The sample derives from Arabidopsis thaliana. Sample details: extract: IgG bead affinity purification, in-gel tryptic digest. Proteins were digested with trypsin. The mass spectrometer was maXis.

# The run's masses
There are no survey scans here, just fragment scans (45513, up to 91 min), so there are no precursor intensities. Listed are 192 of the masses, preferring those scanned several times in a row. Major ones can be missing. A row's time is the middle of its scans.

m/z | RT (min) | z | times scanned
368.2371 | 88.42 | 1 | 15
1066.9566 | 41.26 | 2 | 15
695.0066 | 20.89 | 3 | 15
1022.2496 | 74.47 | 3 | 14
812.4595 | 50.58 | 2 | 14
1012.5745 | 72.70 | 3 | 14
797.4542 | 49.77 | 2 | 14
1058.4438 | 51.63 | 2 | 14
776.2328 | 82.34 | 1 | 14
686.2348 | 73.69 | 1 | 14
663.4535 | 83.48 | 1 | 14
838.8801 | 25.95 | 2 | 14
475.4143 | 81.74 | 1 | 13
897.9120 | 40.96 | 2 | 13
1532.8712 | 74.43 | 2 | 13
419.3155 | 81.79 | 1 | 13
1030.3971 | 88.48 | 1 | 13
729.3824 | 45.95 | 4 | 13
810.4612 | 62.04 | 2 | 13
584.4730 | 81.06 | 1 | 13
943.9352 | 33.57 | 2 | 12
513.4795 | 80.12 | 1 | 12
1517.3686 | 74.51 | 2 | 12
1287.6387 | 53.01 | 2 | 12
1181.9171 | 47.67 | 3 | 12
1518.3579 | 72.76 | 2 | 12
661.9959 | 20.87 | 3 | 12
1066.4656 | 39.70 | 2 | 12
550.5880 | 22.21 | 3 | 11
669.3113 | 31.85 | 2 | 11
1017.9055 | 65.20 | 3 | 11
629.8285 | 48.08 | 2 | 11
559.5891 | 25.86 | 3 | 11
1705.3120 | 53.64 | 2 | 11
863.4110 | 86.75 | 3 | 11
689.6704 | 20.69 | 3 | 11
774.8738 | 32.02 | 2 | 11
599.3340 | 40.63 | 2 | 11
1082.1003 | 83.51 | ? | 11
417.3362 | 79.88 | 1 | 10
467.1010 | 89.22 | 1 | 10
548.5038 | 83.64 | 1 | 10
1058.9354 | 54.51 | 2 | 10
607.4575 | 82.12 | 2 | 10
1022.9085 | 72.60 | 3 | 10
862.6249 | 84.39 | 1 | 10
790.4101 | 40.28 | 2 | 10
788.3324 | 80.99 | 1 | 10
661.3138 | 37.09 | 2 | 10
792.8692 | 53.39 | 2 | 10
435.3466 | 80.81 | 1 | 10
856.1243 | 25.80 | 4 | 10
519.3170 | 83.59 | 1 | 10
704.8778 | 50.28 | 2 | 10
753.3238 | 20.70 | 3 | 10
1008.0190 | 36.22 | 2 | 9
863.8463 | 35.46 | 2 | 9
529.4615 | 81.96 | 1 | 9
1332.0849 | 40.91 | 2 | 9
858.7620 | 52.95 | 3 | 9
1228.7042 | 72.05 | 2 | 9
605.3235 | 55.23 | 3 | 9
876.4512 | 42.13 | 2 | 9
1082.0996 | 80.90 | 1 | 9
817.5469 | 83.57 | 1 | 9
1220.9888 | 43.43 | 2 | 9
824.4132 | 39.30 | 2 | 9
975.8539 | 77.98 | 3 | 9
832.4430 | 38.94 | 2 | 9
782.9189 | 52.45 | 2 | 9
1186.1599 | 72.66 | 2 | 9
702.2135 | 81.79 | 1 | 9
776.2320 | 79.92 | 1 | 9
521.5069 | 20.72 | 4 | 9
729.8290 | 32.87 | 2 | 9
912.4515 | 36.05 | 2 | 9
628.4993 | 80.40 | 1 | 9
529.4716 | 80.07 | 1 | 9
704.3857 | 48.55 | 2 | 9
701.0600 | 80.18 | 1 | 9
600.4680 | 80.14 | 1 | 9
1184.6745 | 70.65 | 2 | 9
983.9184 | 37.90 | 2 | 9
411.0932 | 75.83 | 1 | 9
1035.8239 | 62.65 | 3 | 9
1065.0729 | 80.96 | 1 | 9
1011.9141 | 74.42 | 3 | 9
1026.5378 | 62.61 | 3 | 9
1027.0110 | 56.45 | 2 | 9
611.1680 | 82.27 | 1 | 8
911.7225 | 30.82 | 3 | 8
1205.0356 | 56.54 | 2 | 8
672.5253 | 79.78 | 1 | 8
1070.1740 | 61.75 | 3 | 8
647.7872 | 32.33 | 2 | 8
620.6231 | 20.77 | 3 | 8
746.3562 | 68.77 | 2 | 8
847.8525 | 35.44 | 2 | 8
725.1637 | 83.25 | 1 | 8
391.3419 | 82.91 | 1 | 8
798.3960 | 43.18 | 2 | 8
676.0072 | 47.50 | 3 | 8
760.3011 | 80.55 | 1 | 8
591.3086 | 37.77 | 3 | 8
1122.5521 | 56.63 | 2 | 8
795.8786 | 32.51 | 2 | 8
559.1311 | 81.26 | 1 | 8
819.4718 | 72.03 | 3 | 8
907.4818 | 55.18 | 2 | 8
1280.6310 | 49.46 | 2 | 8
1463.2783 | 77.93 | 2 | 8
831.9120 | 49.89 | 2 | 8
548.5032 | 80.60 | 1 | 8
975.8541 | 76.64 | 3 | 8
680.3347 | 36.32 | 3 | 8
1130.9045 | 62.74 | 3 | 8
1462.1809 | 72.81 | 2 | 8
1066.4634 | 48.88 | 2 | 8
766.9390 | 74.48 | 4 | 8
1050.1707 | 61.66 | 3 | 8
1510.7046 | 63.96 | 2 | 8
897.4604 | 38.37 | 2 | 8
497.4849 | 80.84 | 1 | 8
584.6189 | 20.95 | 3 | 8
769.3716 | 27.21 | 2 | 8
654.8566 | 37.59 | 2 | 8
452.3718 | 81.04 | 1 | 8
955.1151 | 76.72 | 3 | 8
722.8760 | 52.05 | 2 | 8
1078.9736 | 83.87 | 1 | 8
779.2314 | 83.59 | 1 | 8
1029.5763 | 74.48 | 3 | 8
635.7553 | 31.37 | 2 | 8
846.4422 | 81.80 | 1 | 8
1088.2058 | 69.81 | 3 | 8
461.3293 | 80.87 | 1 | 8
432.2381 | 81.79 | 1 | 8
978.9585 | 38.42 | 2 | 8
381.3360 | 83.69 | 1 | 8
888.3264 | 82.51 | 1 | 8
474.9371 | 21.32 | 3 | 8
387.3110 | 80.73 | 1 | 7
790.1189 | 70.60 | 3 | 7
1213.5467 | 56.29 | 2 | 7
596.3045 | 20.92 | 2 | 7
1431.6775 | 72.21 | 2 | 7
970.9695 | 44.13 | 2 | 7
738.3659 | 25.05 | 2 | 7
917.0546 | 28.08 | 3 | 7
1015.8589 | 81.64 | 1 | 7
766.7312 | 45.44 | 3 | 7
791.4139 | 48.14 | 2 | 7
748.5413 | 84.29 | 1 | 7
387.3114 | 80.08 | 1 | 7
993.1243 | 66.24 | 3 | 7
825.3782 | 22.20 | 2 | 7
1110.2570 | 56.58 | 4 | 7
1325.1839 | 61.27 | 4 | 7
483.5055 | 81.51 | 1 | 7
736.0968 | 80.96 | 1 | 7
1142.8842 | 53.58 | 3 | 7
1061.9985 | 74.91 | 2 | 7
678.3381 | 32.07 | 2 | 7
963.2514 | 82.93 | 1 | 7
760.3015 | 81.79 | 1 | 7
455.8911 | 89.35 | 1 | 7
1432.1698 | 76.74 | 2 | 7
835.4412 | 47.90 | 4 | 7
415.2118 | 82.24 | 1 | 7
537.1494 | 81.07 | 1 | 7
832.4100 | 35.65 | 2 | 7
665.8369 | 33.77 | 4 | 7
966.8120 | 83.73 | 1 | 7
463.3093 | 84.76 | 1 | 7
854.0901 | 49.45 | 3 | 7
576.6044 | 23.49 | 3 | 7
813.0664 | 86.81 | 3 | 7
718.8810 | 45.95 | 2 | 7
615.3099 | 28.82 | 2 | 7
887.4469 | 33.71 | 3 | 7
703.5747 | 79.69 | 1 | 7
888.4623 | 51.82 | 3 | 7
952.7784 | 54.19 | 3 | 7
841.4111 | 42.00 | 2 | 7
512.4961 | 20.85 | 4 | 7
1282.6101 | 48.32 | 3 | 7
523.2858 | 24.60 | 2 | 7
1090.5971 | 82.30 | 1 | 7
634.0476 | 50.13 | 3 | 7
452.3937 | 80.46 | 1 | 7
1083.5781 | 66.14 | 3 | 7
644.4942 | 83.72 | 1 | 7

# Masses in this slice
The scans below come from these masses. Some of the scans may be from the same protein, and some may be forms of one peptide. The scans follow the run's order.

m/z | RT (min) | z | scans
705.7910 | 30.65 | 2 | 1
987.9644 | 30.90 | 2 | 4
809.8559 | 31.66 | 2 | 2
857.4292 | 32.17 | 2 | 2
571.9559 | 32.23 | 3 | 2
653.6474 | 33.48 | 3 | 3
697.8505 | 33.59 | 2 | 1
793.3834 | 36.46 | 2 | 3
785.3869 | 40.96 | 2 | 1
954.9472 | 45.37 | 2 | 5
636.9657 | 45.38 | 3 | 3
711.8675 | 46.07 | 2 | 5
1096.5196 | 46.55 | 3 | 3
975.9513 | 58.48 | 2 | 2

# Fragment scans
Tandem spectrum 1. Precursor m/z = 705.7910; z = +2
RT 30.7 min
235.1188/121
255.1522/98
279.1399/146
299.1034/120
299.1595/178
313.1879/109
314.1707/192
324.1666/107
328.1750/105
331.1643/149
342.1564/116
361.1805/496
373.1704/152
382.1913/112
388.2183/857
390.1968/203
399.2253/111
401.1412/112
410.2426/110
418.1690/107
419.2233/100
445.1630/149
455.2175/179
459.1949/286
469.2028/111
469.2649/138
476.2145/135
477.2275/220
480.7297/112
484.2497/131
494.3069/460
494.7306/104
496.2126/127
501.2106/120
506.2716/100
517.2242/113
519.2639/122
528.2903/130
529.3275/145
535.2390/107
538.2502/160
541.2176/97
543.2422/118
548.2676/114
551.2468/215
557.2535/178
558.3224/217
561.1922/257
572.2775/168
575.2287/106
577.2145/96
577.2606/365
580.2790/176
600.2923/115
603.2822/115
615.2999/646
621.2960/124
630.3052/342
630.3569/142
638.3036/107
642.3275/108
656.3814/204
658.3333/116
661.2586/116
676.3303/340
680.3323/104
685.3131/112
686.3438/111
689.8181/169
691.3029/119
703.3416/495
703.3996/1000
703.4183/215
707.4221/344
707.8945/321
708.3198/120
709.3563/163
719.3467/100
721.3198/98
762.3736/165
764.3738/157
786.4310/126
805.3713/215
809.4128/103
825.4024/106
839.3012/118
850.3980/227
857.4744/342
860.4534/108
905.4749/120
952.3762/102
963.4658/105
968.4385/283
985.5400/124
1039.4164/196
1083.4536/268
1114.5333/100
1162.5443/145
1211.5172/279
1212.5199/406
Explained peaks: 561.1922 -> y4 | 839.3012 -> y6 +FM | 952.3762 -> y7 +L | 1039.4164 -> y8 +S | 459.1949 -> b4 | 572.2775 -> b5 +L | 719.3467 -> b6 +F | 850.3980 -> b7 +M | 551.2468 -> b9^2 +HN | 661.2586 -> y10-H2O^2
Interpretation: AYHSLFMHNMC[+57.0215]
Probability correct: 70%
Also possible: none found

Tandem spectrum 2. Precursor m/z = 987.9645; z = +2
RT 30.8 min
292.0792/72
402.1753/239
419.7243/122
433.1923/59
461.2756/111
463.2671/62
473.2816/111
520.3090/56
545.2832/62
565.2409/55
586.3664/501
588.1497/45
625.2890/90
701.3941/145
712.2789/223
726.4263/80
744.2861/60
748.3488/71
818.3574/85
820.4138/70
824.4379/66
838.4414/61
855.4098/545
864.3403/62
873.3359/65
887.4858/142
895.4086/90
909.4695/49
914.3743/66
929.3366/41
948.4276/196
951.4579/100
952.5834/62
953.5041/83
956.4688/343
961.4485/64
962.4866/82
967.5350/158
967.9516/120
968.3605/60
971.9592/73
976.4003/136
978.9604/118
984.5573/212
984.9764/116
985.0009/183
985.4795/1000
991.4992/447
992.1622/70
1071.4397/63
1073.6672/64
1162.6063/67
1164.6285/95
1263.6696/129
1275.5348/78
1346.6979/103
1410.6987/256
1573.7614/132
Explained peaks: 473.2816 -> y4 | 586.3664 -> y5 +L | 701.3941 -> y6 +D | 887.4858 -> y8 +SV | 1162.6063 -> y11 +SST | 1263.6696 -> y12 +T | 1410.6987 -> y13 +M[+15.9949] | 1573.7614 -> y14 +Y | 402.1753 -> b3 +YTH | 565.2409 -> b4 +Y | 712.2789 -> b5 +M[+15.9949] | 1346.6979 -> y13-CH4SO | 978.9604 -> prec-H2O^2
Interpretation: YTHYM[+15.9949]TSSTSVDLNLAR
Probability correct: 99%
Also possible: none found

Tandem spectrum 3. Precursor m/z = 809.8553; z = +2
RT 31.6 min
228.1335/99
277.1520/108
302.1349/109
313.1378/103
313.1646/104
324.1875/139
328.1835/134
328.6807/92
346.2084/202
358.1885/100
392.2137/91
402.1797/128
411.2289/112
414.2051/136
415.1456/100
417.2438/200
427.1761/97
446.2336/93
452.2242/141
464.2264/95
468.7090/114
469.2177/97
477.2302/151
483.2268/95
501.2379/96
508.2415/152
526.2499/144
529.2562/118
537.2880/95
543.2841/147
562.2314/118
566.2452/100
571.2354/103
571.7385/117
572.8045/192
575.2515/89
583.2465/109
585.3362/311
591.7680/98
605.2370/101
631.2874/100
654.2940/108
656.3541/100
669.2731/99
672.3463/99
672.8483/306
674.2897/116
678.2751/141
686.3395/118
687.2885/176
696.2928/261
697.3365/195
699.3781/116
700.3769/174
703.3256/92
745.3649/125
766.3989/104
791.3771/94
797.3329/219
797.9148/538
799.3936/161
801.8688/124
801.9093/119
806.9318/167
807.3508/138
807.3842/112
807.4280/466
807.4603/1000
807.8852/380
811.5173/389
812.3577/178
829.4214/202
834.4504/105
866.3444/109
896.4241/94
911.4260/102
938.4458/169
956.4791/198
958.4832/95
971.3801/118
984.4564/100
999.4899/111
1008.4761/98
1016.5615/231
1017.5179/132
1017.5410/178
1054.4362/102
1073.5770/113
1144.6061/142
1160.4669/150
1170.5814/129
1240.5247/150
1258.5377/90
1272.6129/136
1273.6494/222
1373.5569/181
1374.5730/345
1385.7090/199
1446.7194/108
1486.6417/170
Explained peaks: 402.1797 -> b3 +YTH | 696.2928 -> b5 +YM | 797.3329 -> b6 +T | 971.3801 -> b8 +SS | 1258.5377 -> b11 +TSV | 1373.5569 -> b12 +D | 687.2885 -> b12^2 | 1486.6417 -> b13 +L | 228.1335 -> y2-H2O | 529.2562 -> y5-H2O | 631.2874 -> y6-NH3 | 678.2751 -> b5-H2O | 866.3444 -> b7-H2O | 1054.4362 -> b9-H2O | 571.2354 -> b10-H2O^2 | 1240.5247 -> b11-H2O | 571.7385 -> b10-H2O^2 isotope
Interpretation: YTHYMTSSTSVDLN
Probability correct: 75%
Also possible: none found

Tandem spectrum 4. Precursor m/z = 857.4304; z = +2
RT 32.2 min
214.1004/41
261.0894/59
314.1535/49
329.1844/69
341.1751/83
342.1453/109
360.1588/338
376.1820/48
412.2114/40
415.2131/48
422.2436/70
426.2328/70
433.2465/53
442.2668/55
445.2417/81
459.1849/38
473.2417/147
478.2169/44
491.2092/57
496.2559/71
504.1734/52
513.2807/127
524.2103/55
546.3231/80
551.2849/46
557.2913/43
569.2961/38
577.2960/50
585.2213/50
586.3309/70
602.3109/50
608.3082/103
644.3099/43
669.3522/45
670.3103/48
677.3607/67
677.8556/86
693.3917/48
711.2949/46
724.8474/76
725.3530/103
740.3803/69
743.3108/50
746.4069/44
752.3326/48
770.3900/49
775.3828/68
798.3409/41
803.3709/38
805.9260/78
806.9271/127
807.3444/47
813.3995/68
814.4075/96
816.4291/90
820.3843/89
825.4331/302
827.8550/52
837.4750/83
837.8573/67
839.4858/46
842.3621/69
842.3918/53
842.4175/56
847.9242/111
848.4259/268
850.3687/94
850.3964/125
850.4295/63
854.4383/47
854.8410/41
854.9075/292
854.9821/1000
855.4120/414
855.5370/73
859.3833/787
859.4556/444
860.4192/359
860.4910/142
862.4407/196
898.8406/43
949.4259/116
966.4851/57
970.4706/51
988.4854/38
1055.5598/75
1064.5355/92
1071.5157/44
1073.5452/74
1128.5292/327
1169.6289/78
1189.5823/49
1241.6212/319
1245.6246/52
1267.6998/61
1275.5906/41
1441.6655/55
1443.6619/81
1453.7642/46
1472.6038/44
Explained peaks: 422.2436 -> y3 +M[+15.9949]KK | 551.2849 -> y4 +E | 608.3082 -> y5 +G | 842.4175 -> y7 +YA | 970.4706 -> y8 +Q | 1071.5157 -> y9 +T | 1128.5292 -> y10 +G | 1241.6212 -> y11 +L | 677.8556 -> y12^2 +I | 1453.7642 -> y13 +V | 261.0894 -> b2 +EM | 360.1588 -> b3 +V | 473.2417 -> b4 +I | 586.3309 -> b5 +L | 1064.5355 -> y10-CH4SO | 669.3522 -> y12-NH3^2 | 342.1453 -> b3-H2O | 854.4383 -> b8-H2O | 1275.5906 -> b12-NH3 | 775.3828 -> b14-H2O^2 | 825.4331 -> prec-CH4SO^2 | 848.4259 -> prec-H2O^2
Interpretation: EMVILGTQYAGEM[+15.9949]KK
Probability correct: 99%
Also possible: none found

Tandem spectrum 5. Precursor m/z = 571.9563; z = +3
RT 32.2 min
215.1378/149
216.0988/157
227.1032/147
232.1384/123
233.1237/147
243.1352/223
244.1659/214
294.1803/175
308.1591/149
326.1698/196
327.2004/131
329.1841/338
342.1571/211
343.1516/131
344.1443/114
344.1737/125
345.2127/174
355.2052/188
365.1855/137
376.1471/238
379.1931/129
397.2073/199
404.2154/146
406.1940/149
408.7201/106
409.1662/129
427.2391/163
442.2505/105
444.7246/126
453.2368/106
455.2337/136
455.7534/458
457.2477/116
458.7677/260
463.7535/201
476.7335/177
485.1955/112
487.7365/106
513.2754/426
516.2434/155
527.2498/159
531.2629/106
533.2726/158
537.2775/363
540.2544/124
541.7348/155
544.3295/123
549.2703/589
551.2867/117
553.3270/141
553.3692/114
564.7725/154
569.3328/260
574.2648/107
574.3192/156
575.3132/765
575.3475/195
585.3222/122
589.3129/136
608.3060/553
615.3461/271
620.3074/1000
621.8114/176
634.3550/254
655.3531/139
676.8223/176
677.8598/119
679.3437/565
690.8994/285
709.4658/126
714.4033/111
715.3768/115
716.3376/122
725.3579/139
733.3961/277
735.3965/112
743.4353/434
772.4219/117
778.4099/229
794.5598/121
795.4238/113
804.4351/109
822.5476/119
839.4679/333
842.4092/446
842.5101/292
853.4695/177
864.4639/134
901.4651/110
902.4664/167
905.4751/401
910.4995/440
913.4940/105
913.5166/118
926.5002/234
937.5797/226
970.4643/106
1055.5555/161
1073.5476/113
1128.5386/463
The same neutral mass as scan 4, at another charge and at about the same time. Shared peaks include that scan's y4, y5, y7, y8, y10 and y12^2.
Explained peaks: 551.2867 -> y4 | 608.3060 -> y5 +G | 679.3437 -> y6 +A | 842.4092 -> y7 +Y | 970.4643 -> y8 +Q | 1128.5386 -> y10 +GT | 564.7725 -> y10^2 | 677.8598 -> y12^2 +IL | 533.2726 -> y4-H2O | 615.3461 -> y6-CH4SO | 778.4099 -> y7-CH4SO | 476.7335 -> y8-H2O^2 | 527.2498 -> y9-H2O^2 | 455.2337 -> b4-H2O
Interpretation: EMVILGTQYAGEM[+15.9949]KK
Probability correct: 99%
Also possible: none found

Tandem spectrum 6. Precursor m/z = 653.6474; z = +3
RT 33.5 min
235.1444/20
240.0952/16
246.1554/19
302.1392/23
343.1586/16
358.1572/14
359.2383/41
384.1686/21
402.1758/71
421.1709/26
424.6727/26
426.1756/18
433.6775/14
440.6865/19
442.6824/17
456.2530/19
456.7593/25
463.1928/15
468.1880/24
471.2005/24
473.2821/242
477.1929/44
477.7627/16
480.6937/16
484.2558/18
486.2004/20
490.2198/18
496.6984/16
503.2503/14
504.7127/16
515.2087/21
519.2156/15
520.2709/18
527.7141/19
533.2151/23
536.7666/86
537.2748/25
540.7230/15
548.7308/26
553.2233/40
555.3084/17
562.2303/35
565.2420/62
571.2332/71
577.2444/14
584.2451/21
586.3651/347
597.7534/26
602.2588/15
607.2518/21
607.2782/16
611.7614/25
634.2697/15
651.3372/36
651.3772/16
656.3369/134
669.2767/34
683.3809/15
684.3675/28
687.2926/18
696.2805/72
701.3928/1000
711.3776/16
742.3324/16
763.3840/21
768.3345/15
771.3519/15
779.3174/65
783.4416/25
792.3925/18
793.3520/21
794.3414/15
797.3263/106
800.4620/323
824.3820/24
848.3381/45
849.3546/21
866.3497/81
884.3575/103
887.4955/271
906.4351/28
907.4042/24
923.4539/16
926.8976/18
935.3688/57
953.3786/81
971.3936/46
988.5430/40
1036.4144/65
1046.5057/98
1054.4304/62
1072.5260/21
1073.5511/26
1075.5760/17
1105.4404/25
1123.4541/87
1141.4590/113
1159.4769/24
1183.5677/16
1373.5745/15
Against scan 2, this peptide measures about 15.99 Da lighter. The peaks in common include scan 2's b3, b4, y4, y5, y6 and y8. Moved by the same mass: scan 2's b5 to 696.2805.
Explained peaks: 246.1554 -> y2 +AR | 359.2383 -> y3 +L | 473.2821 -> y4 +N | 586.3651 -> y5 +L | 701.3928 -> y6 +D | 800.4620 -> y7 +V | 887.4955 -> y8 +S | 988.5430 -> y9 +T | 1075.5760 -> y10 +S | 402.1758 -> b3 +YTH | 565.2420 -> b4 +Y | 696.2805 -> b5 +M | 797.3263 -> b6 +T | 884.3575 -> b7 +S | 442.6824 -> b7^2 | 971.3936 -> b8 +S | 486.2004 -> b8^2 | 1159.4769 -> b10 +TS | 1373.5745 -> b12 +VD | 687.2926 -> b12^2 | 456.2530 -> y4-NH3 | 683.3809 -> y6-H2O | 684.3675 -> y6-NH3 | 783.4416 -> y7-NH3 | 384.1686 -> b3-H2O | 779.3174 -> b6-H2O | 866.3497 -> b7-H2O | 433.6775 -> b7-H2O^2 | 953.3786 -> b8-H2O | 477.1929 -> b8-H2O^2 | 1054.4304 -> b9-H2O | 527.7141 -> b9-H2O^2 | 1141.4590 -> b10-H2O | 571.2332 -> b10-H2O^2 | 343.1586 -> int. DLN | 533.2151 -> int. THYM
Interpretation: YTHYMTSSTSVDLNLAR
Probability correct: 99%
Also possible: none found

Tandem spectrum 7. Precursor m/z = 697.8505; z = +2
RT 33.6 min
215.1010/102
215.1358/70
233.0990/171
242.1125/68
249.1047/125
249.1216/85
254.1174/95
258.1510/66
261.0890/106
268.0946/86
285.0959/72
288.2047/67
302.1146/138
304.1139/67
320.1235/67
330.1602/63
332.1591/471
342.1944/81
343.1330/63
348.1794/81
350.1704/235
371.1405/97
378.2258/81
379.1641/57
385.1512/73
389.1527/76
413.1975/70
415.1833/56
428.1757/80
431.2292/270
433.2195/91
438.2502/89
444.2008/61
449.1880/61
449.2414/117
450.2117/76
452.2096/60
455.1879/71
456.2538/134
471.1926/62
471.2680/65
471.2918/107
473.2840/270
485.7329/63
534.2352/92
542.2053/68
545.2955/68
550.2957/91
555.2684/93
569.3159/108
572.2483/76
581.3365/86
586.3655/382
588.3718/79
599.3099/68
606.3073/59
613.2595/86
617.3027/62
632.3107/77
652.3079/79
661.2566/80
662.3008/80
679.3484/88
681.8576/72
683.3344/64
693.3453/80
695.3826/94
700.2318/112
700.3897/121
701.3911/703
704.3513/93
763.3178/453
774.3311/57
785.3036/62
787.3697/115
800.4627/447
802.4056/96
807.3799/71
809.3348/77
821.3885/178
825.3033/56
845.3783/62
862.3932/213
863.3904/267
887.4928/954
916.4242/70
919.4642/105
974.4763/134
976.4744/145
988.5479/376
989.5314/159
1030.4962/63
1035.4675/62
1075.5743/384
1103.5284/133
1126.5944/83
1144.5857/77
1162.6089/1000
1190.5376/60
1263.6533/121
Against scan 6, the neutral mass is about 564.23 Da lighter. Shared peaks include scan 6's y4, y5, y6, y7, y8, y9 and y10. Shifted by that mass: scan 6's b6 to 233.0990 (b2 here), b7 to 320.1235 (b3 here), b12 to 809.3348 (b8 here).
Explained peaks: 473.2840 -> y4 | 586.3655 -> y5 +L | 701.3911 -> y6 +D | 800.4627 -> y7 +V | 887.4928 -> y8 +S | 988.5479 -> y9 +T | 1075.5743 -> y10 +S | 1162.6089 -> y11 +S | 1263.6533 -> y12 +T | 233.0990 -> b2 +MT | 320.1235 -> b3 +S | 809.3348 -> b8 | 456.2538 -> y4-NH3 | 342.1944 -> y6-H2O^2 | 1144.5857 -> y11-H2O | 302.1146 -> b3-H2O | 389.1527 -> b4-H2O
Interpretation: MTSSTSVDLNLAR
Probability correct: 99%
Also possible: none found

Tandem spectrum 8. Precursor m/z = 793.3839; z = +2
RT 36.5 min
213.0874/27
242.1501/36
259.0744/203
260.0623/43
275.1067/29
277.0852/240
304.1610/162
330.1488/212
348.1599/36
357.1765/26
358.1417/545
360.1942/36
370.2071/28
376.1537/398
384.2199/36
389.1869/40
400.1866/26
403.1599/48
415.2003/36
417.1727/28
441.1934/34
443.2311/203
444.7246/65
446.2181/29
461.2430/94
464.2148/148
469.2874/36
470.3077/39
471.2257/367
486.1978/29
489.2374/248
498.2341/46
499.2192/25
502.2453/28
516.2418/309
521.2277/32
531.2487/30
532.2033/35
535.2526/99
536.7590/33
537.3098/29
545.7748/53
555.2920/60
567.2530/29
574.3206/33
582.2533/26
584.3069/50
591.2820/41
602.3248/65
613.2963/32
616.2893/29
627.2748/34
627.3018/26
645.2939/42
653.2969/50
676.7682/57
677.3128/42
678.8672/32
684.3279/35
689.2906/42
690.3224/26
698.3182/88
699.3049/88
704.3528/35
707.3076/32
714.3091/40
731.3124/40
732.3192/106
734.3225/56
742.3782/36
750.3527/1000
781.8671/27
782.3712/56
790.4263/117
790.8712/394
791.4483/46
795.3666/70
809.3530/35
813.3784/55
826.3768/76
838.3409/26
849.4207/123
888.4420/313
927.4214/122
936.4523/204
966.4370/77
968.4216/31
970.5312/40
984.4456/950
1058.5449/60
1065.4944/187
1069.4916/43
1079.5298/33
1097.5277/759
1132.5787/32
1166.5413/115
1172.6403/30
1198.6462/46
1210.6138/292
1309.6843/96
Explained peaks: 464.2148 -> y4 | 535.2526 -> y5 +A | 698.3182 -> y6 +Y | 826.3768 -> y7 +Q | 927.4214 -> y8 +T | 984.4456 -> y9 +G | 1097.5277 -> y10 +L | 1210.6138 -> y11 +I | 1309.6843 -> y12 +V | 277.0852 -> b2 +EM[+15.9949] | 376.1537 -> b3 +V | 489.2374 -> b4 +I | 602.3248 -> b5 +L | 888.4420 -> b8 +GTQ | 389.1869 -> y3-H2O | 809.3530 -> y7-NH3 | 966.4370 -> y9-H2O | 213.0874 -> b2-CH4SO | 259.0744 -> b2-H2O | 358.1417 -> b3-H2O | 471.2257 -> b4-H2O | 584.3069 -> b5-H2O | 742.3782 -> b7-H2O | 1058.5449 -> b10-CH4SO | 348.1599 -> a3 | 461.2430 -> a4 | 360.1942 -> int. M[+15.9949]VI
Interpretation: EM[+15.9949]VILGTQYAGEMK
Probability correct: 99%
Also possible: none found

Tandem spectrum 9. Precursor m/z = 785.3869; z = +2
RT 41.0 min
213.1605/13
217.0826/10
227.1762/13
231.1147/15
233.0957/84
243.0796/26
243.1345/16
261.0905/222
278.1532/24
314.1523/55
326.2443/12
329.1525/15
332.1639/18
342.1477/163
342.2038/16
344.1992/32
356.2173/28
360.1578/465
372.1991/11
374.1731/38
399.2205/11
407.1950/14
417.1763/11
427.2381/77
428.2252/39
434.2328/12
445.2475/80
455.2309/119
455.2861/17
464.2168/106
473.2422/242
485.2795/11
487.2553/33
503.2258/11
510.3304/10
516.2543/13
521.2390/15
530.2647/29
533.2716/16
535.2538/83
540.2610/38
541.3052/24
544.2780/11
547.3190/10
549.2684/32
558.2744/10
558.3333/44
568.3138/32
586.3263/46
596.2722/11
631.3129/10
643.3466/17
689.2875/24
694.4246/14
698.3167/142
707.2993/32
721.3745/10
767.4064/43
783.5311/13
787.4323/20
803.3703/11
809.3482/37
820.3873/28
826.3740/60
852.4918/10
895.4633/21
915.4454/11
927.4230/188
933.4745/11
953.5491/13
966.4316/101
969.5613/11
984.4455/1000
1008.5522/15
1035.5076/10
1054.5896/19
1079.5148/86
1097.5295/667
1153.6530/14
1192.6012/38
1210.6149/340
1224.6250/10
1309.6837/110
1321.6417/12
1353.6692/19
Against scan 8, the neutral mass is about 15.99 Da lighter. The peaks in common include scan 8's y5, y6, y7, y8, y9, y10, y11 and y12. Moved by the same mass: that scan's b2 to 261.0905, b3 to 360.1578, b4 to 473.2422, b5 to 586.3263.
Explained peaks: 278.1532 -> y2 +MK | 407.1950 -> y3 +E | 464.2168 -> y4 +G | 535.2538 -> y5 +A | 698.3167 -> y6 +Y | 826.3740 -> y7 +Q | 927.4230 -> y8 +T | 984.4455 -> y9 +G | 1097.5295 -> y10 +L | 549.2684 -> y10^2 | 1210.6149 -> y11 +I | 1309.6837 -> y12 +V | 261.0905 -> b2 +EM | 360.1578 -> b3 +V | 473.2422 -> b4 +I | 586.3263 -> b5 +L | 643.3466 -> b6 +G | 1035.5076 -> b9 +TQY | 809.3482 -> y7-NH3 | 966.4316 -> y9-H2O | 1079.5148 -> y10-H2O | 540.2610 -> y10-H2O^2 | 1192.6012 -> y11-H2O | 243.0796 -> b2-H2O | 342.1477 -> b3-H2O | 455.2309 -> b4-H2O | 568.3138 -> b5-H2O | 233.0957 -> a2 | 332.1639 -> a3 | 445.2475 -> a4 | 558.3333 -> a5 | 213.1605 -> int. VI | 227.1762 -> int. IL | 231.1147 -> int. MV | 326.2443 -> int. VIL | 344.1992 -> int. MVI
Interpretation: EMVILGTQYAGEMK
Probability correct: 99%
Also possible: none found

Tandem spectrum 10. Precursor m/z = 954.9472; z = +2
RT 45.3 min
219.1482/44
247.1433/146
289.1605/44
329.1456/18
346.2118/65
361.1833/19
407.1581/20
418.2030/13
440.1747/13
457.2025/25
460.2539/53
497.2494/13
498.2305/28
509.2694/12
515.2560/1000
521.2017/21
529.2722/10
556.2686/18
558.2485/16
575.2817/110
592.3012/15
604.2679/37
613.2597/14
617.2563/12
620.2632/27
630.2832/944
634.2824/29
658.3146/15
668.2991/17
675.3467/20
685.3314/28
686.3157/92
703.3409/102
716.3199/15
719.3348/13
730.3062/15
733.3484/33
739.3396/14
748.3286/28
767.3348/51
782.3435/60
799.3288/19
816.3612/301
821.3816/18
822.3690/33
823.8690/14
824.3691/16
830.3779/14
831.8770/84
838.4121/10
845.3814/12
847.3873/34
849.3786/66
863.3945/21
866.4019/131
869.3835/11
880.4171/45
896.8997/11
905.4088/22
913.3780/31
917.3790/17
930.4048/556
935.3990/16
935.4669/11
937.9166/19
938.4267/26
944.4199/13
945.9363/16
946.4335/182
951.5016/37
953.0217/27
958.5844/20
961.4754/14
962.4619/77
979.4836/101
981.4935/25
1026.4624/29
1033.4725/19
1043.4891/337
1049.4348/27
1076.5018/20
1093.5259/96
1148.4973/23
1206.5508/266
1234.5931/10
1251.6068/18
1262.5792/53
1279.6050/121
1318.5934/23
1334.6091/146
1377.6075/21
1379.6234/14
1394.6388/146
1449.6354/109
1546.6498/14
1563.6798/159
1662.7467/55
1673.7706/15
Explained peaks: 289.1605 -> y2 +NR | 418.2030 -> y3 +E | 515.2560 -> y4 +P | 630.2832 -> y5 +D | 816.3612 -> y6 +W | 930.4048 -> y7 +N | 1043.4891 -> y8 +L | 1206.5508 -> y9 +Y | 1334.6091 -> y10 +Q | 1449.6354 -> y11 +D | 1563.6798 -> y12 +N | 782.3435 -> y12^2 | 1662.7467 -> y13 +V | 831.8770 -> y13^2 | 905.4088 -> y14^2 +F | 247.1433 -> b2 +VF | 346.2118 -> b3 +V | 460.2539 -> b4 +N | 575.2817 -> b5 +D | 703.3409 -> b6 +Q | 866.4019 -> b7 +Y | 979.4836 -> b8 +L | 1093.5259 -> b9 +N | 1279.6050 -> b10 +W | 1394.6388 -> b11 +D | 497.2494 -> y4-H2O | 498.2305 -> y4-NH3 | 613.2597 -> y5-NH3 | 799.3288 -> y6-NH3 | 913.3780 -> y7-NH3 | 1026.4624 -> y8-NH3 | 716.3199 -> y11-H2O^2 | 1546.6498 -> y12-NH3 | 896.8997 -> y14-NH3^2 | 685.3314 -> b6-H2O | 686.3157 -> b6-NH3 | 849.3786 -> b7-NH3 | 961.4754 -> b8-H2O | 962.4619 -> b8-NH3 | 1076.5018 -> b9-NH3 | 1262.5792 -> b10-NH3 | 1377.6075 -> b11-NH3 | 219.1482 -> a2 | 675.3467 -> a6 | 838.4121 -> a7 | 1251.6068 -> a10 | 945.9363 -> prec-H2O^2 | 946.4335 -> prec-NH3^2 | 329.1456 -> int. VND | 361.1833 -> int. FVN | 407.1581 -> int. DQY | 457.2025 -> int. VNDQ | 521.2017 -> int. NDQY
Interpretation: VFVNDQYLNWDPENR
Probability correct: 99%
Also possible: none found

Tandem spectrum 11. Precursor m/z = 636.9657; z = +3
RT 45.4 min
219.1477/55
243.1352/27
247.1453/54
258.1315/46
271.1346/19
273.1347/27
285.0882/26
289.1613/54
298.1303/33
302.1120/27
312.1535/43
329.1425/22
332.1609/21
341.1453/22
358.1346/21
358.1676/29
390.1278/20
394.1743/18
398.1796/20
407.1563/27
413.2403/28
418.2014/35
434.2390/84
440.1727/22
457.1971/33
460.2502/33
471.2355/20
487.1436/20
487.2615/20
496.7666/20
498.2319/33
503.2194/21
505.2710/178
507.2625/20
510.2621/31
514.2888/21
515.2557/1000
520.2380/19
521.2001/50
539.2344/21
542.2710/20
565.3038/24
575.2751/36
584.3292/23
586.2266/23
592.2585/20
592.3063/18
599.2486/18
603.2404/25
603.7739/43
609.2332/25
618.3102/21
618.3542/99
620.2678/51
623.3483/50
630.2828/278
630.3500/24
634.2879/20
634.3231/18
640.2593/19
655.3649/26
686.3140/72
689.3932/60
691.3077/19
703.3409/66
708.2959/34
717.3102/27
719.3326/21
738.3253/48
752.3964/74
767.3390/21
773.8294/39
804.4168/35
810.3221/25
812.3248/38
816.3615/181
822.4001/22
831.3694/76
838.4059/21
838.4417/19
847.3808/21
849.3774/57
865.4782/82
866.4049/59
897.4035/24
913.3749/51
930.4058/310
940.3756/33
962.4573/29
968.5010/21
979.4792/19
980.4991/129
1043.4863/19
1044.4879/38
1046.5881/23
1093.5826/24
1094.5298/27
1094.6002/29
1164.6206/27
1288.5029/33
The same neutral mass as scan 10, at another charge and at about the same time. Shared peaks include that scan's b8, y2, y3, y4, y5, y6, y7 and y8.
Explained peaks: 289.1613 -> y2 +NR | 418.2014 -> y3 +E | 515.2557 -> y4 +P | 258.1315 -> y4^2 | 630.2828 -> y5 +D | 816.3615 -> y6 +W | 930.4058 -> y7 +N | 1043.4863 -> y8 +L | 603.7739 -> y9^2 +Y | 247.1453 -> b2 +VF | 460.2502 -> b4 +VN | 575.2751 -> b5 +D | 703.3409 -> b6 +Q | 866.4049 -> b7 +Y | 979.4792 -> b8 +L | 498.2319 -> y4-NH3 | 913.3749 -> y7-NH3 | 457.1971 -> y7-NH3^2 | 773.8294 -> y12-NH3^2 | 686.3140 -> b6-NH3 | 849.3774 -> b7-NH3 | 962.4573 -> b8-NH3 | 219.1477 -> a2 | 838.4059 -> a7 | 302.1120 -> int. WD | 329.1425 -> int. VND | 341.1453 -> int. PEN | 358.1346 -> int. NDQ | 407.1563 -> int. DQY | 520.2380 -> int. DQYL | 521.2001 -> int. NDQY
Interpretation: VFVNDQYLNWDPENR
Probability correct: 99%
Also possible: none found

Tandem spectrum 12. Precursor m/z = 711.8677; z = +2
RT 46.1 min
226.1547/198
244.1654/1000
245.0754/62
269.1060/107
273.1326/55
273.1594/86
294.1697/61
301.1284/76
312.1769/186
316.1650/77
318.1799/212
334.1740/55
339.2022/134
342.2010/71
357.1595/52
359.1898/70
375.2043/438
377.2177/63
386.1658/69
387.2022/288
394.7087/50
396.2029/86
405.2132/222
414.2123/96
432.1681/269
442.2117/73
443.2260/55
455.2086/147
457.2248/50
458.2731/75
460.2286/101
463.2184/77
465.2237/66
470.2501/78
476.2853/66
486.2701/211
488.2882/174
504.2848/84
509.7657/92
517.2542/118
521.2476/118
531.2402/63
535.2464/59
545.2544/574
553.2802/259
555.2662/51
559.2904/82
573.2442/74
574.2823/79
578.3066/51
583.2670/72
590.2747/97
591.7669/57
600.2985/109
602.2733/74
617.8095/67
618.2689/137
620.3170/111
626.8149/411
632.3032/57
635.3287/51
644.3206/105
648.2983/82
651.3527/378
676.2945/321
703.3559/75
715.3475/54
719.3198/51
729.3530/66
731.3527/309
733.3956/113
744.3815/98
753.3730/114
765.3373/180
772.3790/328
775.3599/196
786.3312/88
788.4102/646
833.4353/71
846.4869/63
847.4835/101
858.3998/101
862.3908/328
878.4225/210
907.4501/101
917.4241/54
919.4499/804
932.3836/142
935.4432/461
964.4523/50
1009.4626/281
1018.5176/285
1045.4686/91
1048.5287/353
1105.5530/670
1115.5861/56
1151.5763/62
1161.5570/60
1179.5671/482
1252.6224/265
Explained peaks: 244.1654 -> y2 +PK | 375.2043 -> y3 +M | 488.2882 -> y4 +L | 651.3527 -> y5 +Y | 788.4102 -> y6 +H | 394.7087 -> y6^2 | 919.4499 -> y7 +M | 460.2286 -> y7^2 | 1018.5176 -> y8 +V | 509.7657 -> y8^2 | 1105.5530 -> y9 +S | 553.2802 -> y9^2 | 1252.6224 -> y10 +F | 626.8149 -> y10^2 | 318.1799 -> b3 +GLF | 405.2132 -> b4 +S | 504.2848 -> b5 +V | 635.3287 -> b6 +M | 772.3790 -> b7 +H | 935.4432 -> b8 +Y | 1048.5287 -> b9 +L | 1179.5671 -> b10 +M | 226.1547 -> y2-H2O | 617.8095 -> y10-H2O^2 | 387.2022 -> b4-H2O | 486.2701 -> b5-H2O | 917.4241 -> b8-H2O | 1161.5570 -> b10-H2O | 377.2177 -> a4 | 476.2853 -> a5 | 744.3815 -> a7 | 907.4501 -> a8 | 1151.5763 -> a10 | 703.3559 -> prec-NH3^2 | 269.1060 -> int. MH | 273.1326 -> int. HY-CO | 301.1284 -> int. HY | 316.1650 -> int. FSV-H2O | 334.1740 -> int. FSV | 414.2123 -> int. HYL | 432.1681 -> int. MHY | 455.2086 -> int. SVMH | 531.2402 -> int. VMHY | 545.2544 -> int. MHYL
Interpretation: GLFSVMHYLMPK
Probability correct: 99%
Also possible: none found

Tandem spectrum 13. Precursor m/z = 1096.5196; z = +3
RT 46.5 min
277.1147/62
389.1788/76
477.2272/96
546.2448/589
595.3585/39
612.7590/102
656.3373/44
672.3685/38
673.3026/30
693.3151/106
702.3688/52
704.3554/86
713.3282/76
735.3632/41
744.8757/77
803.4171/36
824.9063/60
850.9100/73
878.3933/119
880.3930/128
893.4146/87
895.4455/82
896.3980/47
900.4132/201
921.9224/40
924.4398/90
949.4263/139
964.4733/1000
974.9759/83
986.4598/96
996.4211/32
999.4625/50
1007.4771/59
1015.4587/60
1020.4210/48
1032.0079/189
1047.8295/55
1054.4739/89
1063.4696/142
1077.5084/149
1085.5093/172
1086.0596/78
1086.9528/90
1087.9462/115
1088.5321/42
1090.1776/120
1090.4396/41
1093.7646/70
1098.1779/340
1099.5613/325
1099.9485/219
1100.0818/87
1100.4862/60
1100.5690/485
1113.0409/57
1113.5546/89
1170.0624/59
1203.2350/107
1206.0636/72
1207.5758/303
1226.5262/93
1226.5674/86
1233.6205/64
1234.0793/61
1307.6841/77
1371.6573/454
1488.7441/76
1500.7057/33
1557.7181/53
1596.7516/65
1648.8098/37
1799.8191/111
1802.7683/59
Explained peaks: 546.2448 -> y4 | 693.3151 -> y5 +F | 878.3933 -> y7 +GQ | 949.4263 -> y8 +A | 1063.4696 -> y9 +N | 1226.5262 -> y10 +Y | 1799.8191 -> y15 | 900.4132 -> y15^2 | 1488.7441 -> b13 | 744.8757 -> b13^2 | 850.9100 -> b15^2 +PD | 924.4398 -> b16^2 +F | 974.9759 -> b17^2 +T | 1113.0409 -> b19^2 +IY | 1170.0624 -> b20^2 +N | 1234.0793 -> b22^2 +AG | 1371.6573 -> b24^2 +QF
Interpretation: IRPTQEELESFGTPDFTIYNAGQFPC[+57.0215]NR
Probability correct: 90%
Also possible: none found

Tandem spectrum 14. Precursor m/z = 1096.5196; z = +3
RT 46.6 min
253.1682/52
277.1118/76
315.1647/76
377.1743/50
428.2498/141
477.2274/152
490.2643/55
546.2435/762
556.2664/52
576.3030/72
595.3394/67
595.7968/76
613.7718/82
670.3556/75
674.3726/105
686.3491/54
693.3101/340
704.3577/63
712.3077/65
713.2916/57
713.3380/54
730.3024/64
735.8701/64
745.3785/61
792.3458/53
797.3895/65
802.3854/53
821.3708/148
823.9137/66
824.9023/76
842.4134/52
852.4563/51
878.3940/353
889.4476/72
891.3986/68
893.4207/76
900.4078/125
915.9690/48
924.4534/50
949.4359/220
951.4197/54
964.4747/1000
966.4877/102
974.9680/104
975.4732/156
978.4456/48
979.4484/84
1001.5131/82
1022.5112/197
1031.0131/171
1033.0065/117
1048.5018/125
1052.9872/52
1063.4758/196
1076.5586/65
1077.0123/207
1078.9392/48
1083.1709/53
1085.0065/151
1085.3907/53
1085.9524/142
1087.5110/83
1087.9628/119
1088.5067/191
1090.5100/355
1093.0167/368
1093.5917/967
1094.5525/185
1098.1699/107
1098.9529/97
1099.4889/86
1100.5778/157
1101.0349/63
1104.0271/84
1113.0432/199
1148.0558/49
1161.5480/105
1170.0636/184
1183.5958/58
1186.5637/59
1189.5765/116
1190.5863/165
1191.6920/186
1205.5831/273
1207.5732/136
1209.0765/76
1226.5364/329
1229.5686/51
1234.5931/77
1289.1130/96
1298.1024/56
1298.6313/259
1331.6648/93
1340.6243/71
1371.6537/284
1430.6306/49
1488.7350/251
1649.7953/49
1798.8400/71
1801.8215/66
The same precursor as scan 13 and at about the same time. The peaks in common include scan 13's b24^2, y4, y5, y7, y8, y9, y10 and y15^2.
Explained peaks: 546.2435 -> y4 | 693.3101 -> y5 +F | 821.3708 -> y6 +Q | 878.3940 -> y7 +G | 949.4359 -> y8 +A | 1063.4758 -> y9 +N | 1226.5364 -> y10 +Y | 613.7718 -> y10^2 | 900.4078 -> y15^2 | 979.4484 -> y17^2 +GT | 1052.9872 -> y18^2 +F | 1183.5958 -> b10 | 1488.7350 -> b13 +FGT | 924.4534 -> b16^2 +PDF | 974.9680 -> b17^2 +T | 1113.0432 -> b19^2 +IY | 1170.0636 -> b20^2 +N | 1205.5831 -> b21^2 +A | 1371.6537 -> b24^2 +GQF | 891.3986 -> y15-H2O^2 | 253.1682 -> b2-NH3 | 735.8701 -> b13-H2O^2 | 1022.5112 -> b18-H2O^2 | 1104.0271 -> b19-H2O^2 | 1161.5480 -> b20-NH3^2 | 1289.1130 -> b23-H2O^2 | 1090.5100 -> prec-H2O^3 | 975.4732 -> b17^2 isotope
Interpretation: IRPTQEELESFGTPDFTIYNAGQFPC[+57.0215]NR
Probability correct: 90%
Also possible: none found

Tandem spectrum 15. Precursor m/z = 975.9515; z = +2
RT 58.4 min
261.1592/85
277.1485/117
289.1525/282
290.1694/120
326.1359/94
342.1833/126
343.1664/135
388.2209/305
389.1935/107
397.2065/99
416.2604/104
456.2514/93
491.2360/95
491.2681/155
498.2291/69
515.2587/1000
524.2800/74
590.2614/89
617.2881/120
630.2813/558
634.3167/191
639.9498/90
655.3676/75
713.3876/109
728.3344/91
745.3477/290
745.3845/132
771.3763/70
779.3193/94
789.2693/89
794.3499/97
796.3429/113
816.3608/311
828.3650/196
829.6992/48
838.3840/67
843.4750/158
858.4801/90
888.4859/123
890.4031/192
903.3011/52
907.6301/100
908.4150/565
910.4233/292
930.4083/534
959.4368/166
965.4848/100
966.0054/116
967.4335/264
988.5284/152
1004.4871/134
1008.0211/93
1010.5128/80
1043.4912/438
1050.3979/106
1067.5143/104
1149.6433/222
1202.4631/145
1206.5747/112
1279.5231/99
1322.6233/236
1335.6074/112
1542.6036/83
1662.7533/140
Against scan 10, the neutral mass is about 42.01 Da heavier. Recurring here: that scan's y4, y5, y6, y7, y8 and y9. Shifted by that mass: scan 10's b2 to 289.1525, b3 to 388.2209, b5 to 617.2881, b6 to 745.3477, b7 to 908.4150.
Explained peaks: 515.2587 -> y4 | 630.2813 -> y5 +D | 816.3608 -> y6 +W | 930.4083 -> y7 +N | 1043.4912 -> y8 +L | 1206.5747 -> y9 +Y | 289.1525 -> b2 +[+42.0106]-VF | 388.2209 -> b3 +V | 617.2881 -> b5 +ND | 745.3477 -> b6 +Q | 908.4150 -> b7 +Y | 1662.7533 -> b13 | 498.2291 -> y4-NH3 | 728.3344 -> b6-NH3 | 890.4031 -> b7-H2O | 1004.4871 -> b8-NH3 | 261.1592 -> a2 | 967.4335 -> prec-NH3^2
Interpretation: [+42.0106]-VFVNDQYLNWDPENR
Probability correct: 90%
Also possible: none found

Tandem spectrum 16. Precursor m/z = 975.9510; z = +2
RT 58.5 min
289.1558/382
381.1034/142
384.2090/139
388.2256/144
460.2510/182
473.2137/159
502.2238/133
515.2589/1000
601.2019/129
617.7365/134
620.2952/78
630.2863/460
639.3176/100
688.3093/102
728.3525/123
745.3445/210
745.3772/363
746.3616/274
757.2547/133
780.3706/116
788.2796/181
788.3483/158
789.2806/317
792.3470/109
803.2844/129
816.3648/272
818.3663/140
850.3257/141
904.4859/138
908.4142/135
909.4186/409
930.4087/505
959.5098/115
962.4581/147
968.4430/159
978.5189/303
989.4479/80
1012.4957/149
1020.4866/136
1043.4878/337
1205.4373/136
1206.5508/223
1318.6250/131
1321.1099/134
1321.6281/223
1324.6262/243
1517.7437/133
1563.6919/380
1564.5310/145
Same precursor as scan 15 and at about the same time. Recurring here: scan 15's b6, b7, y4, y5, y6, y7, y8 and y9.
Explained peaks: 515.2589 -> y4 | 630.2863 -> y5 +D | 816.3648 -> y6 +W | 930.4087 -> y7 +N | 1043.4878 -> y8 +L | 1206.5508 -> y9 +Y | 1563.6919 -> y12 +NDQ | 289.1558 -> b2 +[+42.0106]-VF | 388.2256 -> b3 +V | 745.3445 -> b6 +NDQ | 908.4142 -> b7 +Y | 1321.6281 -> b10 +LNW
Interpretation: [+42.0106]-VFVNDQYLNWDPENR
Probability correct: 90%
Also possible: none found

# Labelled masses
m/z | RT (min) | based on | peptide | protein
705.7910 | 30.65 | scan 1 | AYHSLFMHNMC[+57.0215] (uncertain) | PCK1 (or a close relative), if the peptide is right
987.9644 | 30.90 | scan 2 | YTHYM[+15.9949]TSSTSVDLNLAR | PCK1
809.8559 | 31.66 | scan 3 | YTHYMTSSTSVDLN (uncertain) | PCK1, if the peptide is right
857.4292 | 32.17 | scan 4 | EMVILGTQYAGEM[+15.9949]KK | PCK1 (or a close relative)
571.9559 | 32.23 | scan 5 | EMVILGTQYAGEM[+15.9949]KK | PCK1 (or a close relative)
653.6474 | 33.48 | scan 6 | YTHYMTSSTSVDLNLAR | PCK1
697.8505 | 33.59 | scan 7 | MTSSTSVDLNLAR | PCK1
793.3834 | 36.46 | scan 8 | EM[+15.9949]VILGTQYAGEMK | PCK1 (or a close relative)
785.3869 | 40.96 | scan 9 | EMVILGTQYAGEMK | PCK1 (or a close relative)
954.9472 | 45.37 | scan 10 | VFVNDQYLNWDPENR | PCK1
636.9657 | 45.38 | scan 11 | VFVNDQYLNWDPENR | PCK1
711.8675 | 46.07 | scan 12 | GLFSVMHYLMPK | PCK1
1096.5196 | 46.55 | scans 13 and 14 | IRPTQEELESFGTPDFTIYNAGQFPC[+57.0215]NR | PCK1
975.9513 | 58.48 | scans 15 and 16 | [+42.0106]-VFVNDQYLNWDPENR | PCK1

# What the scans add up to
- Scans 2, 4, 5, 6, 7, 8, 9, 10, 11, 12, 13, 14, 15 and 16: 7 peptides of Phosphoenolpyruvate carboxykinase (ATP) 1 (PCK1, Q9T074). These scans cover residues 239-253, 274-318 and 320-346 of its 671 residues. 2 of the peptides could also come from a close relative. Scans 1 and 3 may belong here too.